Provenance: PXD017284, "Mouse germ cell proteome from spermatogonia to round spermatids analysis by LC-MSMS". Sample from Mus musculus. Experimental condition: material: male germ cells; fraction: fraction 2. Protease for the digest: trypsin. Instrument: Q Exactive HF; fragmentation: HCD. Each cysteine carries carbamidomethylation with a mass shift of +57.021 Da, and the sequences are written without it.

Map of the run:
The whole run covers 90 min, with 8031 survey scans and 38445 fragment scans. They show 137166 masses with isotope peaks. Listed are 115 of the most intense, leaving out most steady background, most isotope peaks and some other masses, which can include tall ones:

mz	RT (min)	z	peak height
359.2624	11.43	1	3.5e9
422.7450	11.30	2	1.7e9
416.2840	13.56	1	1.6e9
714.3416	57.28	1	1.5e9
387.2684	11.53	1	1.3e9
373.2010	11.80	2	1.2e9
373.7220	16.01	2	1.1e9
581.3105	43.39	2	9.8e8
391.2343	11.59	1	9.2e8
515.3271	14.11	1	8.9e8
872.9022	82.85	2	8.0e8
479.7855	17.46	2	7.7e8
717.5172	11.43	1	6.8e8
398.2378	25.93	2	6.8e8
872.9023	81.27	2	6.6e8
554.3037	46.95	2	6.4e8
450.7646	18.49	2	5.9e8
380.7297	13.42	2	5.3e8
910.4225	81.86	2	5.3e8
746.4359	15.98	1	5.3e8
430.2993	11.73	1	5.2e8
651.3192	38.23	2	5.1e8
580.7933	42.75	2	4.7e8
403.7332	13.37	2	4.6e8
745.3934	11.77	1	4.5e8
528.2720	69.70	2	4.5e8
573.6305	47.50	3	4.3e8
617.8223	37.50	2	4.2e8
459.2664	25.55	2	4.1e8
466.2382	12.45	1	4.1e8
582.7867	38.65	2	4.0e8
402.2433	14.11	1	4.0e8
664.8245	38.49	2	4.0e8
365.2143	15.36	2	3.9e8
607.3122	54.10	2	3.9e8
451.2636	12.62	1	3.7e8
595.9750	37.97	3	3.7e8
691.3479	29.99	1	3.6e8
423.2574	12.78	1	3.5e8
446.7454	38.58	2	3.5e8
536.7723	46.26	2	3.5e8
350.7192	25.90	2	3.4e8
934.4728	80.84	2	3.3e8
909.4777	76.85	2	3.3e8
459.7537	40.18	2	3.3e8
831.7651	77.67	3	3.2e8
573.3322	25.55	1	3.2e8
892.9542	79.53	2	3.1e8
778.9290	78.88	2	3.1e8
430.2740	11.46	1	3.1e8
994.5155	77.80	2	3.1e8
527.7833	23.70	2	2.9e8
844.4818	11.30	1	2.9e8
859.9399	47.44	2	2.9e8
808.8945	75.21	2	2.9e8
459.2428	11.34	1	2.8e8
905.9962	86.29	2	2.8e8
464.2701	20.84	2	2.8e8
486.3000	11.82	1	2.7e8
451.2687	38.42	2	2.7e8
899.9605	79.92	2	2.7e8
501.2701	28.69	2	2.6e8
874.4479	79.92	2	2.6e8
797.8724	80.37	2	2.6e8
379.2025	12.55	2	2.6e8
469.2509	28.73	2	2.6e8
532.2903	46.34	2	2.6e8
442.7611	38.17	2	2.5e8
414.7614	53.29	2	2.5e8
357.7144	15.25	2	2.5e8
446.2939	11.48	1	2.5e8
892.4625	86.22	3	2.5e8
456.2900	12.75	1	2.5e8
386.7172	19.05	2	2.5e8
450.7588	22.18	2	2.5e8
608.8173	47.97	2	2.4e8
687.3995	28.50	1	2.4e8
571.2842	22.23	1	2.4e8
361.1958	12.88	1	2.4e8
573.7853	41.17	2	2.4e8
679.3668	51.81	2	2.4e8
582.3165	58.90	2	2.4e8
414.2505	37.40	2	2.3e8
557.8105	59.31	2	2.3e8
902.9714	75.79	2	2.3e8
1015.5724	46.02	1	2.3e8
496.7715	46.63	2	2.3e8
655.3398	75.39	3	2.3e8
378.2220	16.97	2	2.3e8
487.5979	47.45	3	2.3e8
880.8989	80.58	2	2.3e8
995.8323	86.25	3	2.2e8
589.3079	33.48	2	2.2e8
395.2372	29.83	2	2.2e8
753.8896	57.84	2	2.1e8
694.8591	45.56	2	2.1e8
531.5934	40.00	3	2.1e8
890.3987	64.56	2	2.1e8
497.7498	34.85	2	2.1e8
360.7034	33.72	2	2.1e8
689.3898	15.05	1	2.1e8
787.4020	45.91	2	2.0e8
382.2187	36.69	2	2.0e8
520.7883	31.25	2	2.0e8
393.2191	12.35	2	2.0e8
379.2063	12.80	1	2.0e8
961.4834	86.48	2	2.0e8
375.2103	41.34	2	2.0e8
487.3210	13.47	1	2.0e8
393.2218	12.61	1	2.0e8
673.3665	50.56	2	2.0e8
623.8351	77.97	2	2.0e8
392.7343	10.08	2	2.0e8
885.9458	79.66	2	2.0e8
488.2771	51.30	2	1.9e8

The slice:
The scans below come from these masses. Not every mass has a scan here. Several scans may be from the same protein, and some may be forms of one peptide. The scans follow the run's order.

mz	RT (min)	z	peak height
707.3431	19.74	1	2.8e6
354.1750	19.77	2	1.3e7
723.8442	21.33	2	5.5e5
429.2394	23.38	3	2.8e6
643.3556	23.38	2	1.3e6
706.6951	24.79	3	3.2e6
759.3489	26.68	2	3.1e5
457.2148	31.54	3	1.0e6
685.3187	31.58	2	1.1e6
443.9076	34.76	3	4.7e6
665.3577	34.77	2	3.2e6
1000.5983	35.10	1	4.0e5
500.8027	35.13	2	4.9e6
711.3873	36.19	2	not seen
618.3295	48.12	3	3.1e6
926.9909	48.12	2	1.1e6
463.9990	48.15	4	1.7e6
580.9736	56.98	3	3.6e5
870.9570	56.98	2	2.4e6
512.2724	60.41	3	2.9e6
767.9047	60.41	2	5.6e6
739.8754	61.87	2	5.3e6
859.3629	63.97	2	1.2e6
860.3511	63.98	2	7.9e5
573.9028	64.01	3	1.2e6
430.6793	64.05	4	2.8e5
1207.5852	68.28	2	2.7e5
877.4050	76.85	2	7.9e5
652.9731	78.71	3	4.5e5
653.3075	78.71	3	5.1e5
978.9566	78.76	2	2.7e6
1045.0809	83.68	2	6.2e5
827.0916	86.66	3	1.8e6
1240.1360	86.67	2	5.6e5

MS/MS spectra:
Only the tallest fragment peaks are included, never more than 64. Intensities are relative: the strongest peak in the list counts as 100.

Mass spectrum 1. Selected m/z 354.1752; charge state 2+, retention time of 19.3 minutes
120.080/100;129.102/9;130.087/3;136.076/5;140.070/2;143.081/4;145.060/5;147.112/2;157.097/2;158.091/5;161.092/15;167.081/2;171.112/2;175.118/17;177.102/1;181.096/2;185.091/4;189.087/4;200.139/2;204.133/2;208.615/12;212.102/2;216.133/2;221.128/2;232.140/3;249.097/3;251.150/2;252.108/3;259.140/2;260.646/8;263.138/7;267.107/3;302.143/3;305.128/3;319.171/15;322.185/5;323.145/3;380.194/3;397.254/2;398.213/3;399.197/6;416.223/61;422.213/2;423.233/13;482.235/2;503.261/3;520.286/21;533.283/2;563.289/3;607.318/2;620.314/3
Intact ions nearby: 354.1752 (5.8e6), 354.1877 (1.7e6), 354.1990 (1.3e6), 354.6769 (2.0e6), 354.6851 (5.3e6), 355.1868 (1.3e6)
Annotation:
  175.12 y1
  232.14 y2
  319.17 y3
  416.22 y4
  208.62 y4²⁺
  563.29 y5
  620.31 y6
  145.06 b2
  158.09 y1-NH3
  302.14 y3-NH3
  398.21 y4-H2O
  399.20 y4-NH3
  157.10 internal PS-CO
  167.08 internal PS-H2O
  185.09 internal PS
  120.08 immonium F
Proposed sequence: SGFPSGR, very high, 99%
Source protein: RNA helicase (Ddx4, Q3V086)

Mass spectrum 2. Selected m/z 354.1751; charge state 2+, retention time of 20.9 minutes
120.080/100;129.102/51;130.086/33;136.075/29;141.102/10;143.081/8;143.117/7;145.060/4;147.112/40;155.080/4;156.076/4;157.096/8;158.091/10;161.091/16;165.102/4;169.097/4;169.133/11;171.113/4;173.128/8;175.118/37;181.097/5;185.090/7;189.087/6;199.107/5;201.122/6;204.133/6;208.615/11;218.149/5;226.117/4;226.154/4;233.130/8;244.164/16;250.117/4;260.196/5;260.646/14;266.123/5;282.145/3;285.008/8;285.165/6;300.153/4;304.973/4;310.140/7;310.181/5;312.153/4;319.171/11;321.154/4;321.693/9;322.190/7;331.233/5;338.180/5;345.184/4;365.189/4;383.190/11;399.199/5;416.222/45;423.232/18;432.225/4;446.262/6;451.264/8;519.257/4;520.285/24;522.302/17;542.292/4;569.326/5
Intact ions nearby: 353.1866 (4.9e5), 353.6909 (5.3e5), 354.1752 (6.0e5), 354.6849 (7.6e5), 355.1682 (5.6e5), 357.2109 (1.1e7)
The same precursor as scan 1, but 2 min later. Recurring here: that scan's b2, y1, y3, y4 and y4²⁺.
Annotation:
  175.12 y1
  319.17 y3
  416.22 y4
  208.62 y4²⁺
  145.06 b2
  158.09 y1-NH3
  399.20 y4-NH3
  120.08 immonium F
Proposed sequence: SGFPSGR, moderate, 80%; else anything else, very low, 20%
Source protein: RNA helicase (Ddx4, Q3V086), if the peptide is right

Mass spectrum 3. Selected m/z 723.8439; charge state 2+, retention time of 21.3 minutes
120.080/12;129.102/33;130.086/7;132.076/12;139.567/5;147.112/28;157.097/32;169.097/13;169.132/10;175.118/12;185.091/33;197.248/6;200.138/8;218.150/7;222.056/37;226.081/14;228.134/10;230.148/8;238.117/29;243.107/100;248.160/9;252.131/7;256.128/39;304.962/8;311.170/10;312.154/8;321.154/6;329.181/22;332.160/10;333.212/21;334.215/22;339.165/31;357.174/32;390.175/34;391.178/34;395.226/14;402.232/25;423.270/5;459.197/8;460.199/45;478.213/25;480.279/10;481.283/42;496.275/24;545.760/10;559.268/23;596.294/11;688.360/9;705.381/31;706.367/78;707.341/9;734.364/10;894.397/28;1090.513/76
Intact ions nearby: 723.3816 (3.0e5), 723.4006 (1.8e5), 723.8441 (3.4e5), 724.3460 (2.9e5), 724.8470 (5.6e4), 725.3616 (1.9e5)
Annotation:
  147.11 y1
  218.15 y2
  402.23 y4
  734.36 y8
  894.40 y9
  1090.51 y11
  545.76 y11²⁺
  185.09 b2
  256.13 b3
  357.17 b4
  129.10 y1-H2O
  130.09 y1-NH3
  200.14 y2-H2O
  238.12 b3-H2O
  339.17 b4-H2O
  157.10 a2
  228.13 a3
  329.18 a4
Proposed sequence: SPATPVCGSSTPSAK, very high, 99%
Source protein: Cell division cycle-associated protein 2 (Cdca2, Q14B71)

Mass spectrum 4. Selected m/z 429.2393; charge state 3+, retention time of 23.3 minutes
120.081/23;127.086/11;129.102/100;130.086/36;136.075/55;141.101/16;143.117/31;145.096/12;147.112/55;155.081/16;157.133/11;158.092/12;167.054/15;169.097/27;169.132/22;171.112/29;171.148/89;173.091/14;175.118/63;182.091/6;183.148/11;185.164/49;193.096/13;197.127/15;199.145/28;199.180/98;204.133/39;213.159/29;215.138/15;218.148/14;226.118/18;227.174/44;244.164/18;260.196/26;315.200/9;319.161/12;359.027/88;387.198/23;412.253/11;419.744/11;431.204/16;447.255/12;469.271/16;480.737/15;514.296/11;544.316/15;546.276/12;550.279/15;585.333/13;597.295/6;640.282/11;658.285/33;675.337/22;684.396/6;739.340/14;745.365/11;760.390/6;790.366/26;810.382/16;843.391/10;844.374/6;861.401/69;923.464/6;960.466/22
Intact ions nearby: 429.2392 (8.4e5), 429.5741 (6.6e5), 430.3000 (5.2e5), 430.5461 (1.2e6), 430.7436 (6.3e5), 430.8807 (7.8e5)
Annotation:
  147.11 y1
  204.13 y2
  319.16 y3
  447.26 y4
  675.34 y6
  790.37 y7
  861.40 y8
  431.20 y8²⁺
  960.47 y9
  480.74 y9²⁺
  227.17 b2
  129.10 y1-H2O
  130.09 y1-NH3
  843.39 y8-H2O
  844.37 y8-NH3
  199.18 a2
Proposed sequence: ILVVADNNKDGK, very high, 99%
Source protein: Plastin-1 (Pls1, Q3V0K9)

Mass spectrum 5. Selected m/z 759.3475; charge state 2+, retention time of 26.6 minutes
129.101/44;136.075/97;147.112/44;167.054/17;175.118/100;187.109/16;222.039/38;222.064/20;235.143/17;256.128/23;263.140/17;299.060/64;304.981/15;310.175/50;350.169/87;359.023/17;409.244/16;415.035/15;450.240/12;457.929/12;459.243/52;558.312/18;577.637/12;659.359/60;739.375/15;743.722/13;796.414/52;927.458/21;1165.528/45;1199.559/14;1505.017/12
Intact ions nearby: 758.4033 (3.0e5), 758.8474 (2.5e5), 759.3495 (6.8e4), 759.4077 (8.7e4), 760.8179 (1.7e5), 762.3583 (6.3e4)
Annotation:
  175.12 y1
  459.24 y3
  558.31 y4
  659.36 y5
  796.41 y6
  927.46 y7
  1199.56 y10
Proposed sequence: ETSGNTMHTVFHR via the M+1 peak, very high, 99%
Source protein: Gametogenetin-binding protein 2 (Ggnbp2, Q5SV77)

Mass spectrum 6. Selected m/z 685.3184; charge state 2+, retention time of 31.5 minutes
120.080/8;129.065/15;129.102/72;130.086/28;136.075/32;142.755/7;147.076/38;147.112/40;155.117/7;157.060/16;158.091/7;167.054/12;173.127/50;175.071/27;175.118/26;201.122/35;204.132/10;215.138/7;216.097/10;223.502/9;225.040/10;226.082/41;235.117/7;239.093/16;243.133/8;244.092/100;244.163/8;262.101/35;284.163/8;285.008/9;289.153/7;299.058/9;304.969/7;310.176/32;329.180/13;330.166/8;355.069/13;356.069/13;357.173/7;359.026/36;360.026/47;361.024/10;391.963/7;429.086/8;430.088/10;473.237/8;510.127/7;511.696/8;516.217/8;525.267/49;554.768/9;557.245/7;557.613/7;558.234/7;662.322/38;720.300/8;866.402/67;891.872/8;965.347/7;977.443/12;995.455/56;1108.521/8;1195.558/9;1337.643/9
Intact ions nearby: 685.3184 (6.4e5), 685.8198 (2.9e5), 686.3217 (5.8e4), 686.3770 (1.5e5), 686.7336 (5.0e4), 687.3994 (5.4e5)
Annotation:
  147.11 y1
  310.18 y2
  525.27 y4
  662.32 y5
  866.40 y7
  995.46 y8
  1108.52 y9
  554.77 y9²⁺
  1195.56 y10
  175.07 b2
  262.10 b3
  129.10 y1-H2O
  130.09 y1-NH3
  977.44 y8-H2O
  157.06 b2-H2O
  244.09 b3-H2O
  357.17 b4-H2O
  147.08 a2
  173.13 internal SL-CO
  201.12 internal SL
  215.14 internal LE-CO
  216.10 internal SQ
  243.13 internal LE
  330.17 internal SLE
  516.22 internal HSQY
  120.08 immonium F
  136.08 immonium Y
Proposed sequence: SSSLEGFHSQYK, very high, 99%
Source protein: GRB2-associated-binding protein 1 (Gab1, Q9QYY0)

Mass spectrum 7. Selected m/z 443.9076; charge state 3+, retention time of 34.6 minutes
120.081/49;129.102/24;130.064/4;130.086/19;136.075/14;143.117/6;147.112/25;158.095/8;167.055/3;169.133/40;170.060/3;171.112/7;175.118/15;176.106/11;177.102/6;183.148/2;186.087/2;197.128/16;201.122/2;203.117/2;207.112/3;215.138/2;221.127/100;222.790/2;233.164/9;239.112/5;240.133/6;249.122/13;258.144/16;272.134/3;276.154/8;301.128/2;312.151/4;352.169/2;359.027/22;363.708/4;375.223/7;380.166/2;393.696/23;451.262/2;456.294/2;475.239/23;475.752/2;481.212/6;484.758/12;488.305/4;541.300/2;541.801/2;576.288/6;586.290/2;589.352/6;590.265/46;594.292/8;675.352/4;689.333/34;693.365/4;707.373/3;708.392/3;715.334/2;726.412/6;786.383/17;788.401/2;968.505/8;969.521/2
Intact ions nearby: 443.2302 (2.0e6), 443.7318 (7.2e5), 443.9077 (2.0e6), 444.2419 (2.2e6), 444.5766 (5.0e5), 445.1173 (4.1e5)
Annotation:
  147.11 y1
  276.15 y2
  375.22 y3
  488.31 y4
  589.35 y5
  726.41 y6
  363.71 y6²⁺
  968.51 y9
  484.76 y9²⁺
  541.30 y10²⁺
  249.12 b2
  129.10 y1-H2O
  130.09 y1-NH3
  258.14 y2-H2O
  708.39 y6-H2O
  475.75 y9-H2O²⁺
  586.29 b6-H2O
  221.13 a2
  143.12 internal IG-CO
  171.11 internal IG
  186.09 internal GQ
  215.14 internal TI
  239.11 internal HT
  380.17 internal GGQH
  451.26 internal HTIV
  120.08 immonium F
  541.80 y10²⁺ iso1
Proposed sequence: TFIGGQHTIVEK, very high, 99%
Source protein: X-linked lymphocyte-regulated 5A (Xlr5a, A2BI45)
Probable co-eluting peptide: VPVDWNR [z=2] - y1 175.12, b2 197.13, y3 475.24, y4 590.27, y5 689.33, y6 786.38

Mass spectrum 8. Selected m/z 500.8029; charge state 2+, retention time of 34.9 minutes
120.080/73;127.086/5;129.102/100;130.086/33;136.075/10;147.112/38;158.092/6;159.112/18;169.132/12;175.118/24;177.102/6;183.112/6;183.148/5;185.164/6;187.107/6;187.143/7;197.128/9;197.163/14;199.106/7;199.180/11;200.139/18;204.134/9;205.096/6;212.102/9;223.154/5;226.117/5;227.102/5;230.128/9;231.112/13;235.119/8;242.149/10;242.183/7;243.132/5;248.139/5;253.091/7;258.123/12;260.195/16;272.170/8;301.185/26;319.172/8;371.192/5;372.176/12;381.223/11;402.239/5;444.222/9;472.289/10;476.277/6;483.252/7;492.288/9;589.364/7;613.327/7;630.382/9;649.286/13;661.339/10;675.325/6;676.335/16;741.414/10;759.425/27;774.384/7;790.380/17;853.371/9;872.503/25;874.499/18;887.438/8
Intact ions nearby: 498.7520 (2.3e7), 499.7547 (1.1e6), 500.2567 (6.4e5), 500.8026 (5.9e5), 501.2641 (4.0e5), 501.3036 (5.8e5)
Annotation:
  147.11 y1
  260.20 y2
  630.38 y5
  759.43 y6
  872.50 y7
  242.18 b2
  741.41 b6
  129.10 y1-H2O
  130.09 y1-NH3
  483.25 b4-NH3
  492.29 precursor-NH3²⁺
  371.19 internal ELQ
  372.18 internal LEE
Proposed sequence: KLEELQLK, very high, 99%
Source protein: Serine/threonine-protein phosphatase 2A 56 kDa regulatory subunit alpha isoform (Ppp2r5a, Q6PD03)

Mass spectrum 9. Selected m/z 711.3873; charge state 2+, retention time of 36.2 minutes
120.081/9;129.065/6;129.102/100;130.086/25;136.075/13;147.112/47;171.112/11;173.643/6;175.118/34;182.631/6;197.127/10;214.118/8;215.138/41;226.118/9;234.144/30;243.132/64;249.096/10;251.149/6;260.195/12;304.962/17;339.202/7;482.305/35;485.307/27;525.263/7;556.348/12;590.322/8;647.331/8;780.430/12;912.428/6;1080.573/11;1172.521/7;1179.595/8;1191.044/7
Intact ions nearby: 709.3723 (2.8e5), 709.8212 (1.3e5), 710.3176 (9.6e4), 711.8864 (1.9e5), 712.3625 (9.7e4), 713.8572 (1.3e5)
Annotation:
  147.11 y1
  260.20 y2
  485.31 y4
  780.43 y7
  1080.57 y10
  590.32 y11²⁺
  243.13 b2
  129.10 y1-H2O
  130.09 y1-NH3
  525.26 b5-H2O
  215.14 a2
  214.12 internal VN
  226.12 internal PQ
  339.20 internal PQL
Proposed sequence: LEVNSVSHAPQLK, very high, 99%
Source protein: Exonuclease 1 (Exo1, Q9QZ11)

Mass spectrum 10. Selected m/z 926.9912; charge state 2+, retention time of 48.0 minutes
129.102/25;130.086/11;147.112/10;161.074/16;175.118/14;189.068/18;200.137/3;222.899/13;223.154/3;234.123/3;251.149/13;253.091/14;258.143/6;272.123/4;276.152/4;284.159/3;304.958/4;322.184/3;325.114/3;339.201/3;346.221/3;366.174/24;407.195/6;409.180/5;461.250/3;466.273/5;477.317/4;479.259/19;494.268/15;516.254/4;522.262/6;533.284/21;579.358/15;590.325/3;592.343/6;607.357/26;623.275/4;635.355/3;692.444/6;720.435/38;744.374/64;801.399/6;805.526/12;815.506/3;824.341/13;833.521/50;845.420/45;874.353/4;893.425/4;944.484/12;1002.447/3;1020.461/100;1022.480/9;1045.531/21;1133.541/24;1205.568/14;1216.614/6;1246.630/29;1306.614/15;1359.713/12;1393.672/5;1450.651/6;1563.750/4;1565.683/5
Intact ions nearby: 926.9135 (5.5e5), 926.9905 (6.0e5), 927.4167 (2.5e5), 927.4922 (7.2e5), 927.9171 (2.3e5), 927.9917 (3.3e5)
Annotation:
  147.11 y1
  276.15 y2
  407.20 y3
  623.28 y5
  824.34 y7
  1020.46 y9
  1133.54 y10
  1246.63 y11
  1359.71 y12
  494.27 b4
  607.36 b5
  720.44 b6
  833.52 b7
  129.10 y1-H2O
  130.09 y1-NH3
  258.14 y2-H2O
  1002.45 y9-H2O
  339.20 b3-H2O
  590.33 b5-NH3
  815.51 b7-H2O
  845.42 b15-NH3²⁺
  466.27 a4
  579.36 a5
  692.44 a6
  805.53 a7
  223.15 internal HL-CO
  251.15 internal HL
  253.09 internal DH
  284.16 internal PVS
  366.17 internal DHL
  477.32 internal HLLI
  479.26 internal DHLL
Proposed sequence: LKDHLLIPVSNSEMEK, very high, 99%
Source protein: N(G),N(G)-dimethylarginine dimethylaminohydrolase 1 (Ddah1, Q9CWS0)
Probable co-eluting peptide: GMVDGSTCTVTPNPNFR [z=2] - y1 175.12, b2 189.07, y2 322.18, y6 744.37, y8 944.48, y9 1045.53, y10 1205.57, y11 1306.61, y14 1565.68

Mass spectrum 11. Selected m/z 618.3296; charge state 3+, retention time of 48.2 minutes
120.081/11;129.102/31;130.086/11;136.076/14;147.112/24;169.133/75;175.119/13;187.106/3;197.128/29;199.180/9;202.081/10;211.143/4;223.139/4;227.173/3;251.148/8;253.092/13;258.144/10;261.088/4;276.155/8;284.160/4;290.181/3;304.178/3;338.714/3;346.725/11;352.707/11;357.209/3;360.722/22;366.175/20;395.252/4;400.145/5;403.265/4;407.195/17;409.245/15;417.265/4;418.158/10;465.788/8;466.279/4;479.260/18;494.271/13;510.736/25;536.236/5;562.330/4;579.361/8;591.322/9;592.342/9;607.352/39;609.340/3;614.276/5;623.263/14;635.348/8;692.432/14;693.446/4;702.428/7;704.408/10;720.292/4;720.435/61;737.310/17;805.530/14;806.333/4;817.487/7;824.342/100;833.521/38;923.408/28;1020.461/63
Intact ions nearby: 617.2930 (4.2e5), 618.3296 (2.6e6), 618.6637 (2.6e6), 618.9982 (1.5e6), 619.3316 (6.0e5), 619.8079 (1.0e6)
The same neutral mass as scan 10, in a different charge state and at about the same time. Recurring here: that scan's b6, b7, y1, y2, y3, y5, y7 and y9.
Annotation:
  147.11 y1
  276.16 y2
  407.20 y3
  536.24 y4
  623.26 y5
  737.31 y6
  824.34 y7
  923.41 y8
  1020.46 y9
  510.74 y9²⁺
  357.21 b3
  494.27 b4
  607.35 b5
  304.18 b5²⁺
  720.44 b6
  360.72 b6²⁺
  833.52 b7
  417.27 b7²⁺
  465.79 b8²⁺
  129.10 y1-H2O
  130.09 y1-NH3
  258.14 y2-H2O
  806.33 y7-H2O
  702.43 b6-H2O
  579.36 a5
  805.53 a7
  169.13 internal PV-CO
  187.11 internal VS
  197.13 internal PV
  199.18 internal LL-CO
  202.08 internal SN
  211.14 internal IP
  227.17 internal LL
  251.15 internal HL
  253.09 internal DH
  261.09 internal EM
  284.16 internal PVS
  366.18 internal DHL
  418.16 internal SNSE
  479.26 internal DHLL
  614.28 internal PVSNSE
Proposed sequence: LKDHLLIPVSNSEMEK, very high, 99%
Source protein: N(G),N(G)-dimethylarginine dimethylaminohydrolase 1 (Ddah1, Q9CWS0)

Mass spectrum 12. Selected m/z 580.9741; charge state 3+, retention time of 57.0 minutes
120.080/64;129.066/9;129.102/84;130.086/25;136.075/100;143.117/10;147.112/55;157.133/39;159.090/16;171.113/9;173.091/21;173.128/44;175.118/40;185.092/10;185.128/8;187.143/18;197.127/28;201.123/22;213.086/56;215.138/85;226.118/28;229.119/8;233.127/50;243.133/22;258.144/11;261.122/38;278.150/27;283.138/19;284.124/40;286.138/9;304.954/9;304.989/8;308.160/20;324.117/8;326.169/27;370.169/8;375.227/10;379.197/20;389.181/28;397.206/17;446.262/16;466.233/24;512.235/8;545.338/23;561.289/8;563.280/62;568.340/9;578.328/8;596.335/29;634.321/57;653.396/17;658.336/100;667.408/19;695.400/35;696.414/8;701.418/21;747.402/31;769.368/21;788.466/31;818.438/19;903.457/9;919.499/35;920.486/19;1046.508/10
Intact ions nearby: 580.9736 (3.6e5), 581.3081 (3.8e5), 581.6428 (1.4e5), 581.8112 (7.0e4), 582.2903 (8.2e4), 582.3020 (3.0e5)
Annotation:
  147.11 y1
  375.23 y3
  446.26 y4
  561.29 y5
  658.34 y6
  1046.51 y9
  596.34 b6
  695.40 b7
  129.10 y1-H2O
  130.09 y1-NH3
  258.14 y2-H2O
  769.37 y7-NH3
  379.20 b4-NH3
  466.23 b5-NH3
  578.33 b6-H2O
  568.34 a6
  667.41 a7
  283.14 internal PQG
  284.12 internal PDA
  286.14 internal DAV
  370.17 internal PQGS
  389.18 internal PYQ
  512.24 internal PDAVE
  136.08 immonium Y
Proposed sequence: LPQGSLVPYQPDAVEK, high, 90%
Source protein: FAD synthase (Flad1, Q8R123)

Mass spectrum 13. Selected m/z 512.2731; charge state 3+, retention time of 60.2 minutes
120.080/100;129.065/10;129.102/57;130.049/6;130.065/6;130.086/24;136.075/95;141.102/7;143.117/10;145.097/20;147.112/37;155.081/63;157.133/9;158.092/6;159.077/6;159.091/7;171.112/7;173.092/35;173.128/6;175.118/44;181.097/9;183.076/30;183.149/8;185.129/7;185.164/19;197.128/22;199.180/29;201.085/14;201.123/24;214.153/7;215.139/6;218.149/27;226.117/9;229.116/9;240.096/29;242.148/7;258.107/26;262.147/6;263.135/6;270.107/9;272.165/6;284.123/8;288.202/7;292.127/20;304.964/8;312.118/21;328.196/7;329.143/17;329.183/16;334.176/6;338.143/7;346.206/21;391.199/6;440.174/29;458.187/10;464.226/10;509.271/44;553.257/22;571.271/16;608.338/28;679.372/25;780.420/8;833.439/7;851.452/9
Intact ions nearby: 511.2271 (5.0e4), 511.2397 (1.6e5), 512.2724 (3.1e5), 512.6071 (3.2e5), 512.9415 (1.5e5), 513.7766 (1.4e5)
Annotation:
  147.11 y1
  218.15 y2
  346.21 y3
  509.27 y4
  608.34 y5
  679.37 y6
  780.42 y7
  851.45 y8
  201.09 b2
  458.19 b4
  571.27 b5
  129.10 y1-H2O
  130.09 y1-NH3
  201.12 y2-NH3
  328.20 y3-H2O
  329.18 y3-NH3
  833.44 y8-H2O
  183.08 b2-H2O
  312.12 b3-H2O
  440.17 b4-H2O
  553.26 b5-H2O
  173.09 a2
  143.12 internal AV-CO
  157.13 internal LA-CO
  171.11 internal AV
  185.13 internal LA
  214.15 internal QI-CO
  240.10 internal EQ-H2O
  242.15 internal QI
  258.11 internal EQ
  292.13 internal YQ
  329.14 internal AEQ
  334.18 internal AVY
  391.20 internal VYQ
  136.08 immonium Y
Proposed sequence: EAEQILATAVYQAK, very high, 99%
Source protein: Mediator of RNA polymerase II transcription subunit 4 (Med4, Q9CQA5)

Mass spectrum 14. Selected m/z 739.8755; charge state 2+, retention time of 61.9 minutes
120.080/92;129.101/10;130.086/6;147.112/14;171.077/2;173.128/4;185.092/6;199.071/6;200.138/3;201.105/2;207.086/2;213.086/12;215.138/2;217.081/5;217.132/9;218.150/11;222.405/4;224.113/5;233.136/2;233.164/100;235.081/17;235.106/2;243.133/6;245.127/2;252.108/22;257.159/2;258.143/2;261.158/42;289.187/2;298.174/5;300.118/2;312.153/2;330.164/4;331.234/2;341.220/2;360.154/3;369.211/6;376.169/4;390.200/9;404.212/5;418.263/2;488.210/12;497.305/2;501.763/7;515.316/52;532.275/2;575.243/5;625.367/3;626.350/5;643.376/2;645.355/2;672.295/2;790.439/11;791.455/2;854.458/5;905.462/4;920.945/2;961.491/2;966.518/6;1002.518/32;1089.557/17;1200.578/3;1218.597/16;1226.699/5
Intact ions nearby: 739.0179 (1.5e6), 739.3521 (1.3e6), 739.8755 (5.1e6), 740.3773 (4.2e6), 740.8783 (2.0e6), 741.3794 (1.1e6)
Annotation:
  147.11 y1
  218.15 y2
  331.23 y3
  418.26 y4
  515.32 y5
  643.38 y6
  790.44 y7
  905.46 y8
  1002.52 y9
  501.76 y9²⁺
  1089.56 y10
  1218.60 y11
  261.16 b2
  390.20 b3
  129.10 y1-H2O
  130.09 y1-NH3
  200.14 y2-H2O
  497.31 y5-H2O
  625.37 y6-H2O
  626.35 y6-NH3
  1200.58 y11-H2O
  233.16 a2
  185.09 internal SP
  199.07 internal ES-H2O
  213.09 internal PD
  215.14 internal LE-CO
  217.08 internal ES
  243.13 internal LE
  298.17 internal PSI
  300.12 internal SPD
  312.15 internal LES-H2O
  330.16 internal LES
  360.15 internal PDF
  369.21 internal PSIA
  488.21 internal PDFQ
  672.30 internal PDFQPS
  120.08 immonium F
Proposed sequence: FLESPDFQPSIAK, very high, 99%
Source protein: Serine/threonine-protein phosphatase 2A 56 kDa regulatory subunit alpha isoform (Ppp2r5a, Q6PD03)
Probable co-eluting peptide: MPFPVNHGASSEDSLLQDAAK [z=3] - y3 289.19, b3 376.17, y4 404.21, y6 645.36

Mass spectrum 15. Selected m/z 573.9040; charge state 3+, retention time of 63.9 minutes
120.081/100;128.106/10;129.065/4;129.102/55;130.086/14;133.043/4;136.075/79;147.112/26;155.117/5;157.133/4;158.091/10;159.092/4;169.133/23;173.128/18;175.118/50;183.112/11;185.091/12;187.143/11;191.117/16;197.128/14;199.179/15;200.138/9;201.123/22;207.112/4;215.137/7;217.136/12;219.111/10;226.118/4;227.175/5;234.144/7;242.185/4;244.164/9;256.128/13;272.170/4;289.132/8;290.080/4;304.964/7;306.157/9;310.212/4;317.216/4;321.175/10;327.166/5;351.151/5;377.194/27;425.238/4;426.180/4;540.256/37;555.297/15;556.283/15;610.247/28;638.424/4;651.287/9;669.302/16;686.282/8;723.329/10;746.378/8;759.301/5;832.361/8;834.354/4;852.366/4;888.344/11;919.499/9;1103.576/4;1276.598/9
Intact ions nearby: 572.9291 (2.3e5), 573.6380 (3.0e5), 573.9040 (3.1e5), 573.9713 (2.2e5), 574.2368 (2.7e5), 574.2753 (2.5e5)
Annotation:
  175.12 y1
  306.16 y2
  377.19 y3
  540.26 y4
  669.30 y5
  832.36 y6
  219.11 b2
  888.34 b8
  158.09 y1-NH3
  289.13 y2-NH3
  651.29 y5-H2O
  191.12 a2
  226.12 internal QP
  120.08 immonium F
  136.08 immonium Y
Proposed sequence: FAQPGSFEYEYAMR + an aluminium ion in place of three protons (+23.958 Da) (site open), high, 90%
Source protein: Non-POU domain-containing octamer-binding protein (Nono, Q99K48)

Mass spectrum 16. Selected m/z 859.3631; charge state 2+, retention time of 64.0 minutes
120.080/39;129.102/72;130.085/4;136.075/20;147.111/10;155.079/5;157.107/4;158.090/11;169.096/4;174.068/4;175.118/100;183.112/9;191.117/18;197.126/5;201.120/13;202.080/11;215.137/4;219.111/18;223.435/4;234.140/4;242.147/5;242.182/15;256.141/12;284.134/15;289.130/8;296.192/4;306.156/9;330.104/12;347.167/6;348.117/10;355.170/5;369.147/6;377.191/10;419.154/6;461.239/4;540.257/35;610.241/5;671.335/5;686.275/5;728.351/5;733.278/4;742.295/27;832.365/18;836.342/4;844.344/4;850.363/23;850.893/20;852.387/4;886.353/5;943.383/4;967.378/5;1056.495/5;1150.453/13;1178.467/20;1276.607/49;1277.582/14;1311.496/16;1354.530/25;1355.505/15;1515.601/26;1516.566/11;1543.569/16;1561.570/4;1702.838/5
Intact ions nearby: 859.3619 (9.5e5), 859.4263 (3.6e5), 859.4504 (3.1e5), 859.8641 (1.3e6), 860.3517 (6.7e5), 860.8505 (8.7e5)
Compared with scan 15, the neutral mass is about 1.98 Da lighter. The peaks in common include that scan's b2, y1, y2, y3, y4 and y6. Shifted by that mass: scan 15's b8 to 886.35.
Annotation:
  175.12 y1
  306.16 y2
  377.19 y3
  540.26 y4
  832.37 y6
  686.28 y11²⁺
  219.11 b2
  347.17 b3
  886.35 b8
  1178.47 b10
  157.11 y1-H2O
  158.09 y1-NH3
  289.13 y2-NH3
  1354.53 y11-NH3
  191.12 a2
  850.36 precursor-H2O²⁺
  155.08 internal PG
  120.08 immonium F
  136.08 immonium Y
Proposed sequence: FAQPGSFEYEYAMR with a sodium ion in place of a proton (+21.982 Da) (unlocalised), high, 90%
Source protein: Non-POU domain-containing octamer-binding protein (Nono, Q99K48)

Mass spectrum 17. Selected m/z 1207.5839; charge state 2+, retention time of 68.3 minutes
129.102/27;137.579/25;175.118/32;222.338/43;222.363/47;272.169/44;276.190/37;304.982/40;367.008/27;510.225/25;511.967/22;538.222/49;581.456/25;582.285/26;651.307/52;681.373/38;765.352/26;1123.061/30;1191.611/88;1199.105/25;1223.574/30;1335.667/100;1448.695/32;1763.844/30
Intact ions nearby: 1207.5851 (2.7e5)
Annotation:
  175.12 y1
  272.17 y2
  681.37 y5
  1191.61 y10
  1335.67 y12
  1763.84 y16
  538.22 b5
  651.31 b6
  765.35 b7
  1223.57 b12
  510.23 a5
Proposed sequence: LDDGHLNNSLGSPVQADVYFPR, high, 90%
Source protein: Galectin-related protein (Lgalsl, Q8VED9)

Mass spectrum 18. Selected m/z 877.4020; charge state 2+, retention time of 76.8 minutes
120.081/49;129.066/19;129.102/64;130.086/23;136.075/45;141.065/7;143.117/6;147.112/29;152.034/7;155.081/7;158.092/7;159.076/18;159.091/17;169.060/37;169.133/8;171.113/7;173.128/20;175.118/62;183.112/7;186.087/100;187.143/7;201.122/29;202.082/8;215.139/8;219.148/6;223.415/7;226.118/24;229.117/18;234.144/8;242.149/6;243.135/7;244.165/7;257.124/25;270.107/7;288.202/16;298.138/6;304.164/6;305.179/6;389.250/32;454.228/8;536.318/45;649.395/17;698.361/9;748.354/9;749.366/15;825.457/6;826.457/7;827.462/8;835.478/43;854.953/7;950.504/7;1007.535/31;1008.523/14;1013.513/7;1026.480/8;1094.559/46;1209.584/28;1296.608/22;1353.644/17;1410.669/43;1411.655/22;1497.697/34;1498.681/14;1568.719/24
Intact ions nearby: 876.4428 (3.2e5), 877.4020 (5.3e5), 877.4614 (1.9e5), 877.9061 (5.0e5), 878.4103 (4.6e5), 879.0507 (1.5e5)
Annotation:
  175.12 y1
  288.20 y2
  389.25 y3
  536.32 y4
  649.40 y5
  835.48 y6
  950.50 y7
  1007.54 y8
  1094.56 y9
  1209.58 y10
  1296.61 y11
  1353.64 y12
  1410.67 y13
  1497.70 y14
  1568.72 y15
  186.09 b2
  257.12 b3
  169.06 b2-NH3
  158.09 a2
  141.07 internal AS-H2O
  159.08 internal AS
  187.14 internal TI-CO
  202.08 internal SGG
  215.14 internal TI
  120.08 immonium F
  159.09 immonium W
Proposed sequence: GQASGGSDSGDWIFTIR, very high, 99%
Source protein: Serine/threonine-protein kinase 24 (Stk24, Q99KH8)

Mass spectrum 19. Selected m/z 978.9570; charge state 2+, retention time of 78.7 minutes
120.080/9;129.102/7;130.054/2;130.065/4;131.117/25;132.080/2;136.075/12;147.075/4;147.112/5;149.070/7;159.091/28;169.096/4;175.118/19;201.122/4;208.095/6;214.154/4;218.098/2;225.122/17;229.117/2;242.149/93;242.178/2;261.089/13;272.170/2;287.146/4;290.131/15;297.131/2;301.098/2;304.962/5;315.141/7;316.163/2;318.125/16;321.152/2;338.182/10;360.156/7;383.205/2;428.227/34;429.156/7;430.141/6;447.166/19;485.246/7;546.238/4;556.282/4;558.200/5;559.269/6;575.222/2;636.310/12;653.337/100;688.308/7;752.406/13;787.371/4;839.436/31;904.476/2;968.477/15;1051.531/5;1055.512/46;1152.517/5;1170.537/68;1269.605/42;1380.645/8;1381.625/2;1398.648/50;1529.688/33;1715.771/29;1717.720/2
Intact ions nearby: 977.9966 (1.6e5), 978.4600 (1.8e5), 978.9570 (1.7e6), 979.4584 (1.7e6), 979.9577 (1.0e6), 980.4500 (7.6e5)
Annotation:
  175.12 y1
  338.18 y2
  485.25 y3
  556.28 y4
  653.34 y5
  752.41 y6
  839.44 y7
  968.48 y8
  1055.51 y9
  1170.54 y10
  1269.61 y11
  1398.65 y12
  1529.69 y13
  1715.77 y14
  242.15 b2
  428.23 b3
  559.27 b4
  688.31 b5
  787.37 b6
  321.15 y2-NH3
  636.31 y5-NH3
  1152.52 y10-H2O
  1380.65 y12-H2O
  1381.63 y12-NH3
  225.12 b2-NH3
  214.15 a2
  169.10 internal PA
  201.12 internal EV-CO
  229.12 internal EV
  261.09 internal ME
  290.13 internal WM-CO
  316.16 internal PAF
  318.13 internal WM
  360.16 internal MEV
  429.16 internal WME-H2O
  447.17 internal WME
  546.24 internal WMEV
  575.22 internal QWME
  120.08 immonium F
  136.08 immonium Y
  159.09 immonium W
Proposed sequence: LQWMEVDSESVPAFYR, very high, 99%
Source protein: Cyclin-dependent kinase inhibitor 1C (Cdkn1c, P49919)

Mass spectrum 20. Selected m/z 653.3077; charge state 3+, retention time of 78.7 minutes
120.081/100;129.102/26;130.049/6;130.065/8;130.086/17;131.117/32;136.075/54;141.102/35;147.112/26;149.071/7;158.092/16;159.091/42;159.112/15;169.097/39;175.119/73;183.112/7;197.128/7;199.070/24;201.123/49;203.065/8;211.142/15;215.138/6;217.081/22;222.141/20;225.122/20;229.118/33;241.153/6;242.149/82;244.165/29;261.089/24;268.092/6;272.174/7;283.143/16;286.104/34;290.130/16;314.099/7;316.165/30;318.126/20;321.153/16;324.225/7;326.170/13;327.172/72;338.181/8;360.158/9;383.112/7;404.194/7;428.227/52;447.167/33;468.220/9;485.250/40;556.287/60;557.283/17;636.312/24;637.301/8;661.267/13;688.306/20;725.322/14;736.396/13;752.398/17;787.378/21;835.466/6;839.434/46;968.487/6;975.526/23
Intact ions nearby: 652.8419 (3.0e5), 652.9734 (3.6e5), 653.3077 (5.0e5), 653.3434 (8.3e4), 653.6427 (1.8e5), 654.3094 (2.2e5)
Annotation:
  175.12 y1
  338.18 y2
  485.25 y3
  556.29 y4
  327.17 y5²⁺
  752.40 y6
  839.43 y7
  968.49 y8
  242.15 b2
  428.23 b3
  688.31 b5
  787.38 b6
  158.09 y1-NH3
  321.15 y2-NH3
  468.22 y3-NH3
  636.31 y5-NH3
  225.12 b2-NH3
  141.10 internal PA-CO
  169.10 internal PA
  197.13 internal VP
  199.07 internal SE-H2O
  201.12 internal EV-CO
  203.07 internal DS
  217.08 internal SE
  229.12 internal EV
  261.09 internal ME
  290.13 internal WM-CO
  316.17 internal PAF
  318.13 internal WM
  360.16 internal MEV
  447.17 internal WME
  120.08 immonium F
  136.08 immonium Y
  159.09 immonium W
Proposed sequence: LQWMEVDSESVPAFYR via the M+1 peak, very high, 99%
Source protein: Cyclin-dependent kinase inhibitor 1C (Cdkn1c, P49919)

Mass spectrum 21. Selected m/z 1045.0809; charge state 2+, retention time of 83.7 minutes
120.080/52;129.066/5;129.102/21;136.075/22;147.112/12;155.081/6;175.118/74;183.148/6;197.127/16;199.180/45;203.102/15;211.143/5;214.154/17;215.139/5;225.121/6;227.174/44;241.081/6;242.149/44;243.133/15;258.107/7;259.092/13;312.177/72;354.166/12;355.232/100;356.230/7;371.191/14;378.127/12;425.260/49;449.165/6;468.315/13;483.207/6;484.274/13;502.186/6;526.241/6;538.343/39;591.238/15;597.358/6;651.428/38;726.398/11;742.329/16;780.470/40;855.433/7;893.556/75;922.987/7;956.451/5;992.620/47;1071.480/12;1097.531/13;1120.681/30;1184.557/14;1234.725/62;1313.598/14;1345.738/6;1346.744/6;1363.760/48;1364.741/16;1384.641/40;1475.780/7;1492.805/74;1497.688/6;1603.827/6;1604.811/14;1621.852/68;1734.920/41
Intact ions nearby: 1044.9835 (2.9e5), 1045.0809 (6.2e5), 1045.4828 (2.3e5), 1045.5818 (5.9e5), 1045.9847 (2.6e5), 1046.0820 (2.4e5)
Annotation:
  175.12 y1
  312.18 y2
  425.26 y3
  538.34 y4
  651.43 y5
  780.47 y6
  893.56 y7
  992.62 y8
  1120.68 y9
  1234.73 y10
  1363.76 y11
  1492.81 y12
  1621.85 y13
  1734.92 y14
  227.17 b2
  355.23 b3
  468.32 b4
  597.36 b5
  726.40 b6
  855.43 b7
  1097.53 b9
  1345.74 y11-H2O
  1346.74 y11-NH3
  1475.78 y12-NH3
  1603.83 y13-H2O
  1604.81 y13-NH3
  922.99 y15-H2O²⁺
  199.18 a2
  214.15 internal LQ-CO
  215.14 internal LE-CO
  225.12 internal LE-H2O
  241.08 internal EE-H2O
  242.15 internal LQ
  243.13 internal LE
  259.09 internal EE
  371.19 internal QLE
  484.27 internal LQLE
Proposed sequence: LLQLEEENQVLELLIHR, very high, 99%
Source protein: Mediator of RNA polymerase II transcription subunit 4 (Med4, Q9CQA5)

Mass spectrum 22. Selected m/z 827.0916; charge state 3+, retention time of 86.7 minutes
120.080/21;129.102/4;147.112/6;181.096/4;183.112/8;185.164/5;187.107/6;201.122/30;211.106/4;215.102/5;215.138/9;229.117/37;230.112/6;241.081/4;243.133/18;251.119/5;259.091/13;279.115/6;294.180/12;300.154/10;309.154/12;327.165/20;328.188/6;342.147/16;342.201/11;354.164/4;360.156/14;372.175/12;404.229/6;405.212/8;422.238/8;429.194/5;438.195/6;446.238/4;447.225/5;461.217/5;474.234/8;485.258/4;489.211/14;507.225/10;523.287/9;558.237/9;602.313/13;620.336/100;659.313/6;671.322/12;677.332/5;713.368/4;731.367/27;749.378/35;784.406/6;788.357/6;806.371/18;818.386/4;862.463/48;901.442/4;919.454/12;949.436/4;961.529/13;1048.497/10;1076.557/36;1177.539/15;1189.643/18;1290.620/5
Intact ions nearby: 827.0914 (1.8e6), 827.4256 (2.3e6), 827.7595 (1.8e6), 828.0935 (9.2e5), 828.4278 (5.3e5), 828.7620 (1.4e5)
Annotation:
  147.11 y1
  294.18 y2
  422.24 y3
  523.29 y4
  620.34 y5
  749.38 y6
  862.46 y7
  961.53 y8
  1076.56 y9
  1189.64 y10
  229.12 b2
  360.16 b3
  507.23 b4
  677.33 b6
  806.37 b7
  919.45 b8
  1048.50 b9
  1177.54 b10
  1290.62 b11
  129.10 y1-H2O
  404.23 y3-H2O
  405.21 y3-NH3
  731.37 y6-H2O
  211.11 b2-H2O
  342.15 b3-H2O
  489.21 b4-H2O
  659.31 b6-H2O
  788.36 b7-H2O
  901.44 b8-H2O
  201.12 a2
  187.11 internal DV-CO
  215.10 internal DV
  215.14 internal EI-CO
  230.11 internal TQ
  241.08 internal EE-H2O
  243.13 internal EI
  251.12 internal MF-CO
  259.09 internal EE
  279.12 internal MF
  300.15 internal LGE
  309.15 internal PTQ-H2O
  327.17 internal PTQ
  328.19 internal LDV
  342.20 internal ILD
  354.16 internal EIE-H2O
  372.18 internal EIE
  429.19 internal GEIE
  447.23 internal FLGE
  474.23 internal PTQF
  485.26 internal IEEI
  120.08 immonium F
Proposed sequence: EVMFLGEIEEILDVIEPTQFK, very high, 99%
Source protein: Serine/threonine-protein phosphatase 2A 56 kDa regulatory subunit alpha isoform (Ppp2r5a, Q6PD03)

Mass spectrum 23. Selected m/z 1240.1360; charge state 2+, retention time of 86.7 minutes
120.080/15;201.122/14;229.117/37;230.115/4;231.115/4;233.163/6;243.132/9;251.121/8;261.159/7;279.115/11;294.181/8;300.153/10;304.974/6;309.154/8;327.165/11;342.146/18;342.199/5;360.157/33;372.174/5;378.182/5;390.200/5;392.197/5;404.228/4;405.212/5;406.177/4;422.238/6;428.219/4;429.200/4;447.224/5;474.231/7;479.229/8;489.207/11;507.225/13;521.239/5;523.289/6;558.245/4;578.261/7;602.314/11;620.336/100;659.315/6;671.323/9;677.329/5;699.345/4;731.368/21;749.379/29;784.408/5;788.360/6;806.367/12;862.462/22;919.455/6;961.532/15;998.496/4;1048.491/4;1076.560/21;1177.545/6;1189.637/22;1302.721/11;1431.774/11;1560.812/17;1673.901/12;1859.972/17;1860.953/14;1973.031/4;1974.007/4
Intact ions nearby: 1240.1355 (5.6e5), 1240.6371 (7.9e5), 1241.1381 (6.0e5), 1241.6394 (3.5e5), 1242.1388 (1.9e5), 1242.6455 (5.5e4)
The same neutral mass as scan 22, in a different charge state and at about the same time. Recurring here: that scan's y3, y4, y5, y6, y7, y8, y9 and y10.
Annotation:
  294.18 y2
  422.24 y3
  523.29 y4
  620.34 y5
  749.38 y6
  862.46 y7
  961.53 y8
  1076.56 y9
  1189.64 y10
  1302.72 y11
  1431.77 y12
  1560.81 y13
  1673.90 y14
  1859.97 y16
  1973.03 y17
  229.12 b2
  360.16 b3
  507.23 b4
  677.33 b6
  806.37 b7
  919.46 b8
  1048.49 b9
  1177.55 b10
  404.23 y3-H2O
  405.21 y3-NH3
  731.37 y6-H2O
  342.15 b3-H2O
  659.32 b6-H2O
  788.36 b7-H2O
  201.12 a2
  479.23 a4
  231.12 internal VM
  233.16 internal FL-CO
  243.13 internal EI
  251.12 internal MF-CO
  261.16 internal FL
  279.12 internal MF
  300.15 internal LGE
  309.15 internal PTQ-H2O
  327.17 internal PTQ
  342.20 internal ILD
  372.17 internal EIE
  378.18 internal VMF
  392.20 internal MFL
  447.22 internal FLGE
  474.23 internal PTQF
  120.08 immonium F
Proposed sequence: EVMFLGEIEEILDVIEPTQFK, very high, 99%
Source protein: Serine/threonine-protein phosphatase 2A 56 kDa regulatory subunit alpha isoform (Ppp2r5a, Q6PD03)

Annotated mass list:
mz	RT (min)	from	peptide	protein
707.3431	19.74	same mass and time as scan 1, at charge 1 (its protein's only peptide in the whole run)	SGFPSGR	Ddx4 (rests on one peptide)
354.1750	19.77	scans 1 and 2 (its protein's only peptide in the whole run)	SGFPSGR	Ddx4 (rests on one peptide)
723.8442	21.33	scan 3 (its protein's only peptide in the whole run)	SPATPVCGSSTPSAK	Cdca2 (rests on one peptide)
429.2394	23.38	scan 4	ILVVADNNKDGK	Pls1
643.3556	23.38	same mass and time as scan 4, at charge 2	ILVVADNNKDGK	Pls1
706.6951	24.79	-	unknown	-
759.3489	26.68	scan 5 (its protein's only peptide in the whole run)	ETSGNTMHTVFHR via the M+1 peak	Ggnbp2 (rests on one peptide)
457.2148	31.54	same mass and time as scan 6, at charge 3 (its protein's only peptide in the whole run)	SSSLEGFHSQYK	Gab1 (rests on one peptide)
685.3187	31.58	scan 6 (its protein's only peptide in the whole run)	SSSLEGFHSQYK	Gab1 (rests on one peptide)
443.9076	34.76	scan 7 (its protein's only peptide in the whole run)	TFIGGQHTIVEK	Xlr5a (rests on one peptide)
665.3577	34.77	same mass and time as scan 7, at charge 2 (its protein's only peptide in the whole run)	TFIGGQHTIVEK	Xlr5a (rests on one peptide)
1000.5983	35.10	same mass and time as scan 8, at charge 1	KLEELQLK	Ppp2r5a
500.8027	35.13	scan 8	KLEELQLK	Ppp2r5a
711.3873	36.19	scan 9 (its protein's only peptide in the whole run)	LEVNSVSHAPQLK	Exo1 (rests on one peptide)
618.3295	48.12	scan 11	LKDHLLIPVSNSEMEK	Ddah1
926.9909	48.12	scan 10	LKDHLLIPVSNSEMEK	Ddah1
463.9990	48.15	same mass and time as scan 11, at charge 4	LKDHLLIPVSNSEMEK	Ddah1
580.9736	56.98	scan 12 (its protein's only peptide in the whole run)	LPQGSLVPYQPDAVEK	Flad1 (rests on one peptide)
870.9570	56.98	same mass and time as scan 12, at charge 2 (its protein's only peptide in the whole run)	LPQGSLVPYQPDAVEK	Flad1 (rests on one peptide)
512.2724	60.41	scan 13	EAEQILATAVYQAK	Med4
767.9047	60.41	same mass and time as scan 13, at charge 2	EAEQILATAVYQAK	Med4
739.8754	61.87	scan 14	FLESPDFQPSIAK	Ppp2r5a
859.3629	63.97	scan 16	FAQPGSFEYEYAMR and a sodium ion in place of a proton (+21.982 Da), position not fixed by the fragments	Nono
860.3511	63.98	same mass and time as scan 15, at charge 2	FAQPGSFEYEYAMR plus an aluminium ion in place of three protons (+23.958 Da), site not determined	Nono
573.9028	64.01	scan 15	FAQPGSFEYEYAMR plus an aluminium ion in place of three protons (+23.958 Da), site not determined	Nono
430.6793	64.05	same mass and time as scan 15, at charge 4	FAQPGSFEYEYAMR + an aluminium ion in place of three protons (+23.958 Da) (site open)	Nono
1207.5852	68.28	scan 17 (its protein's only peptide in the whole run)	LDDGHLNNSLGSPVQADVYFPR	Lgalsl (rests on one peptide)
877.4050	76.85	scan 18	GQASGGSDSGDWIFTIR	Stk24
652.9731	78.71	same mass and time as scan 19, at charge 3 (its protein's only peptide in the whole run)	LQWMEVDSESVPAFYR	Cdkn1c (rests on one peptide)
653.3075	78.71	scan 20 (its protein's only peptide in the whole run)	LQWMEVDSESVPAFYR via the M+1 peak	Cdkn1c (rests on one peptide)
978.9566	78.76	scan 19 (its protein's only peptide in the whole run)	LQWMEVDSESVPAFYR	Cdkn1c (rests on one peptide)
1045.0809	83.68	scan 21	LLQLEEENQVLELLIHR	Med4
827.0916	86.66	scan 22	EVMFLGEIEEILDVIEPTQFK	Ppp2r5a
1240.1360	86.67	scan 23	EVMFLGEIEEILDVIEPTQFK	Ppp2r5a

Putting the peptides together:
- Scans 8, 14, 22 and 23: 3 peptides of Serine/threonine-protein phosphatase 2A 56 kDa regulatory subunit alpha isoform (Ppp2r5a, Q6PD03). These scans cover residues 169-181, 326-346 and 457-464 of its 486 residues.
- Scans 13 and 21: 2 peptides of Mediator of RNA polymerase II transcription subunit 4 (Med4, Q9CQA5). These scans cover residues 56-72 and 116-129 of its 270 residues.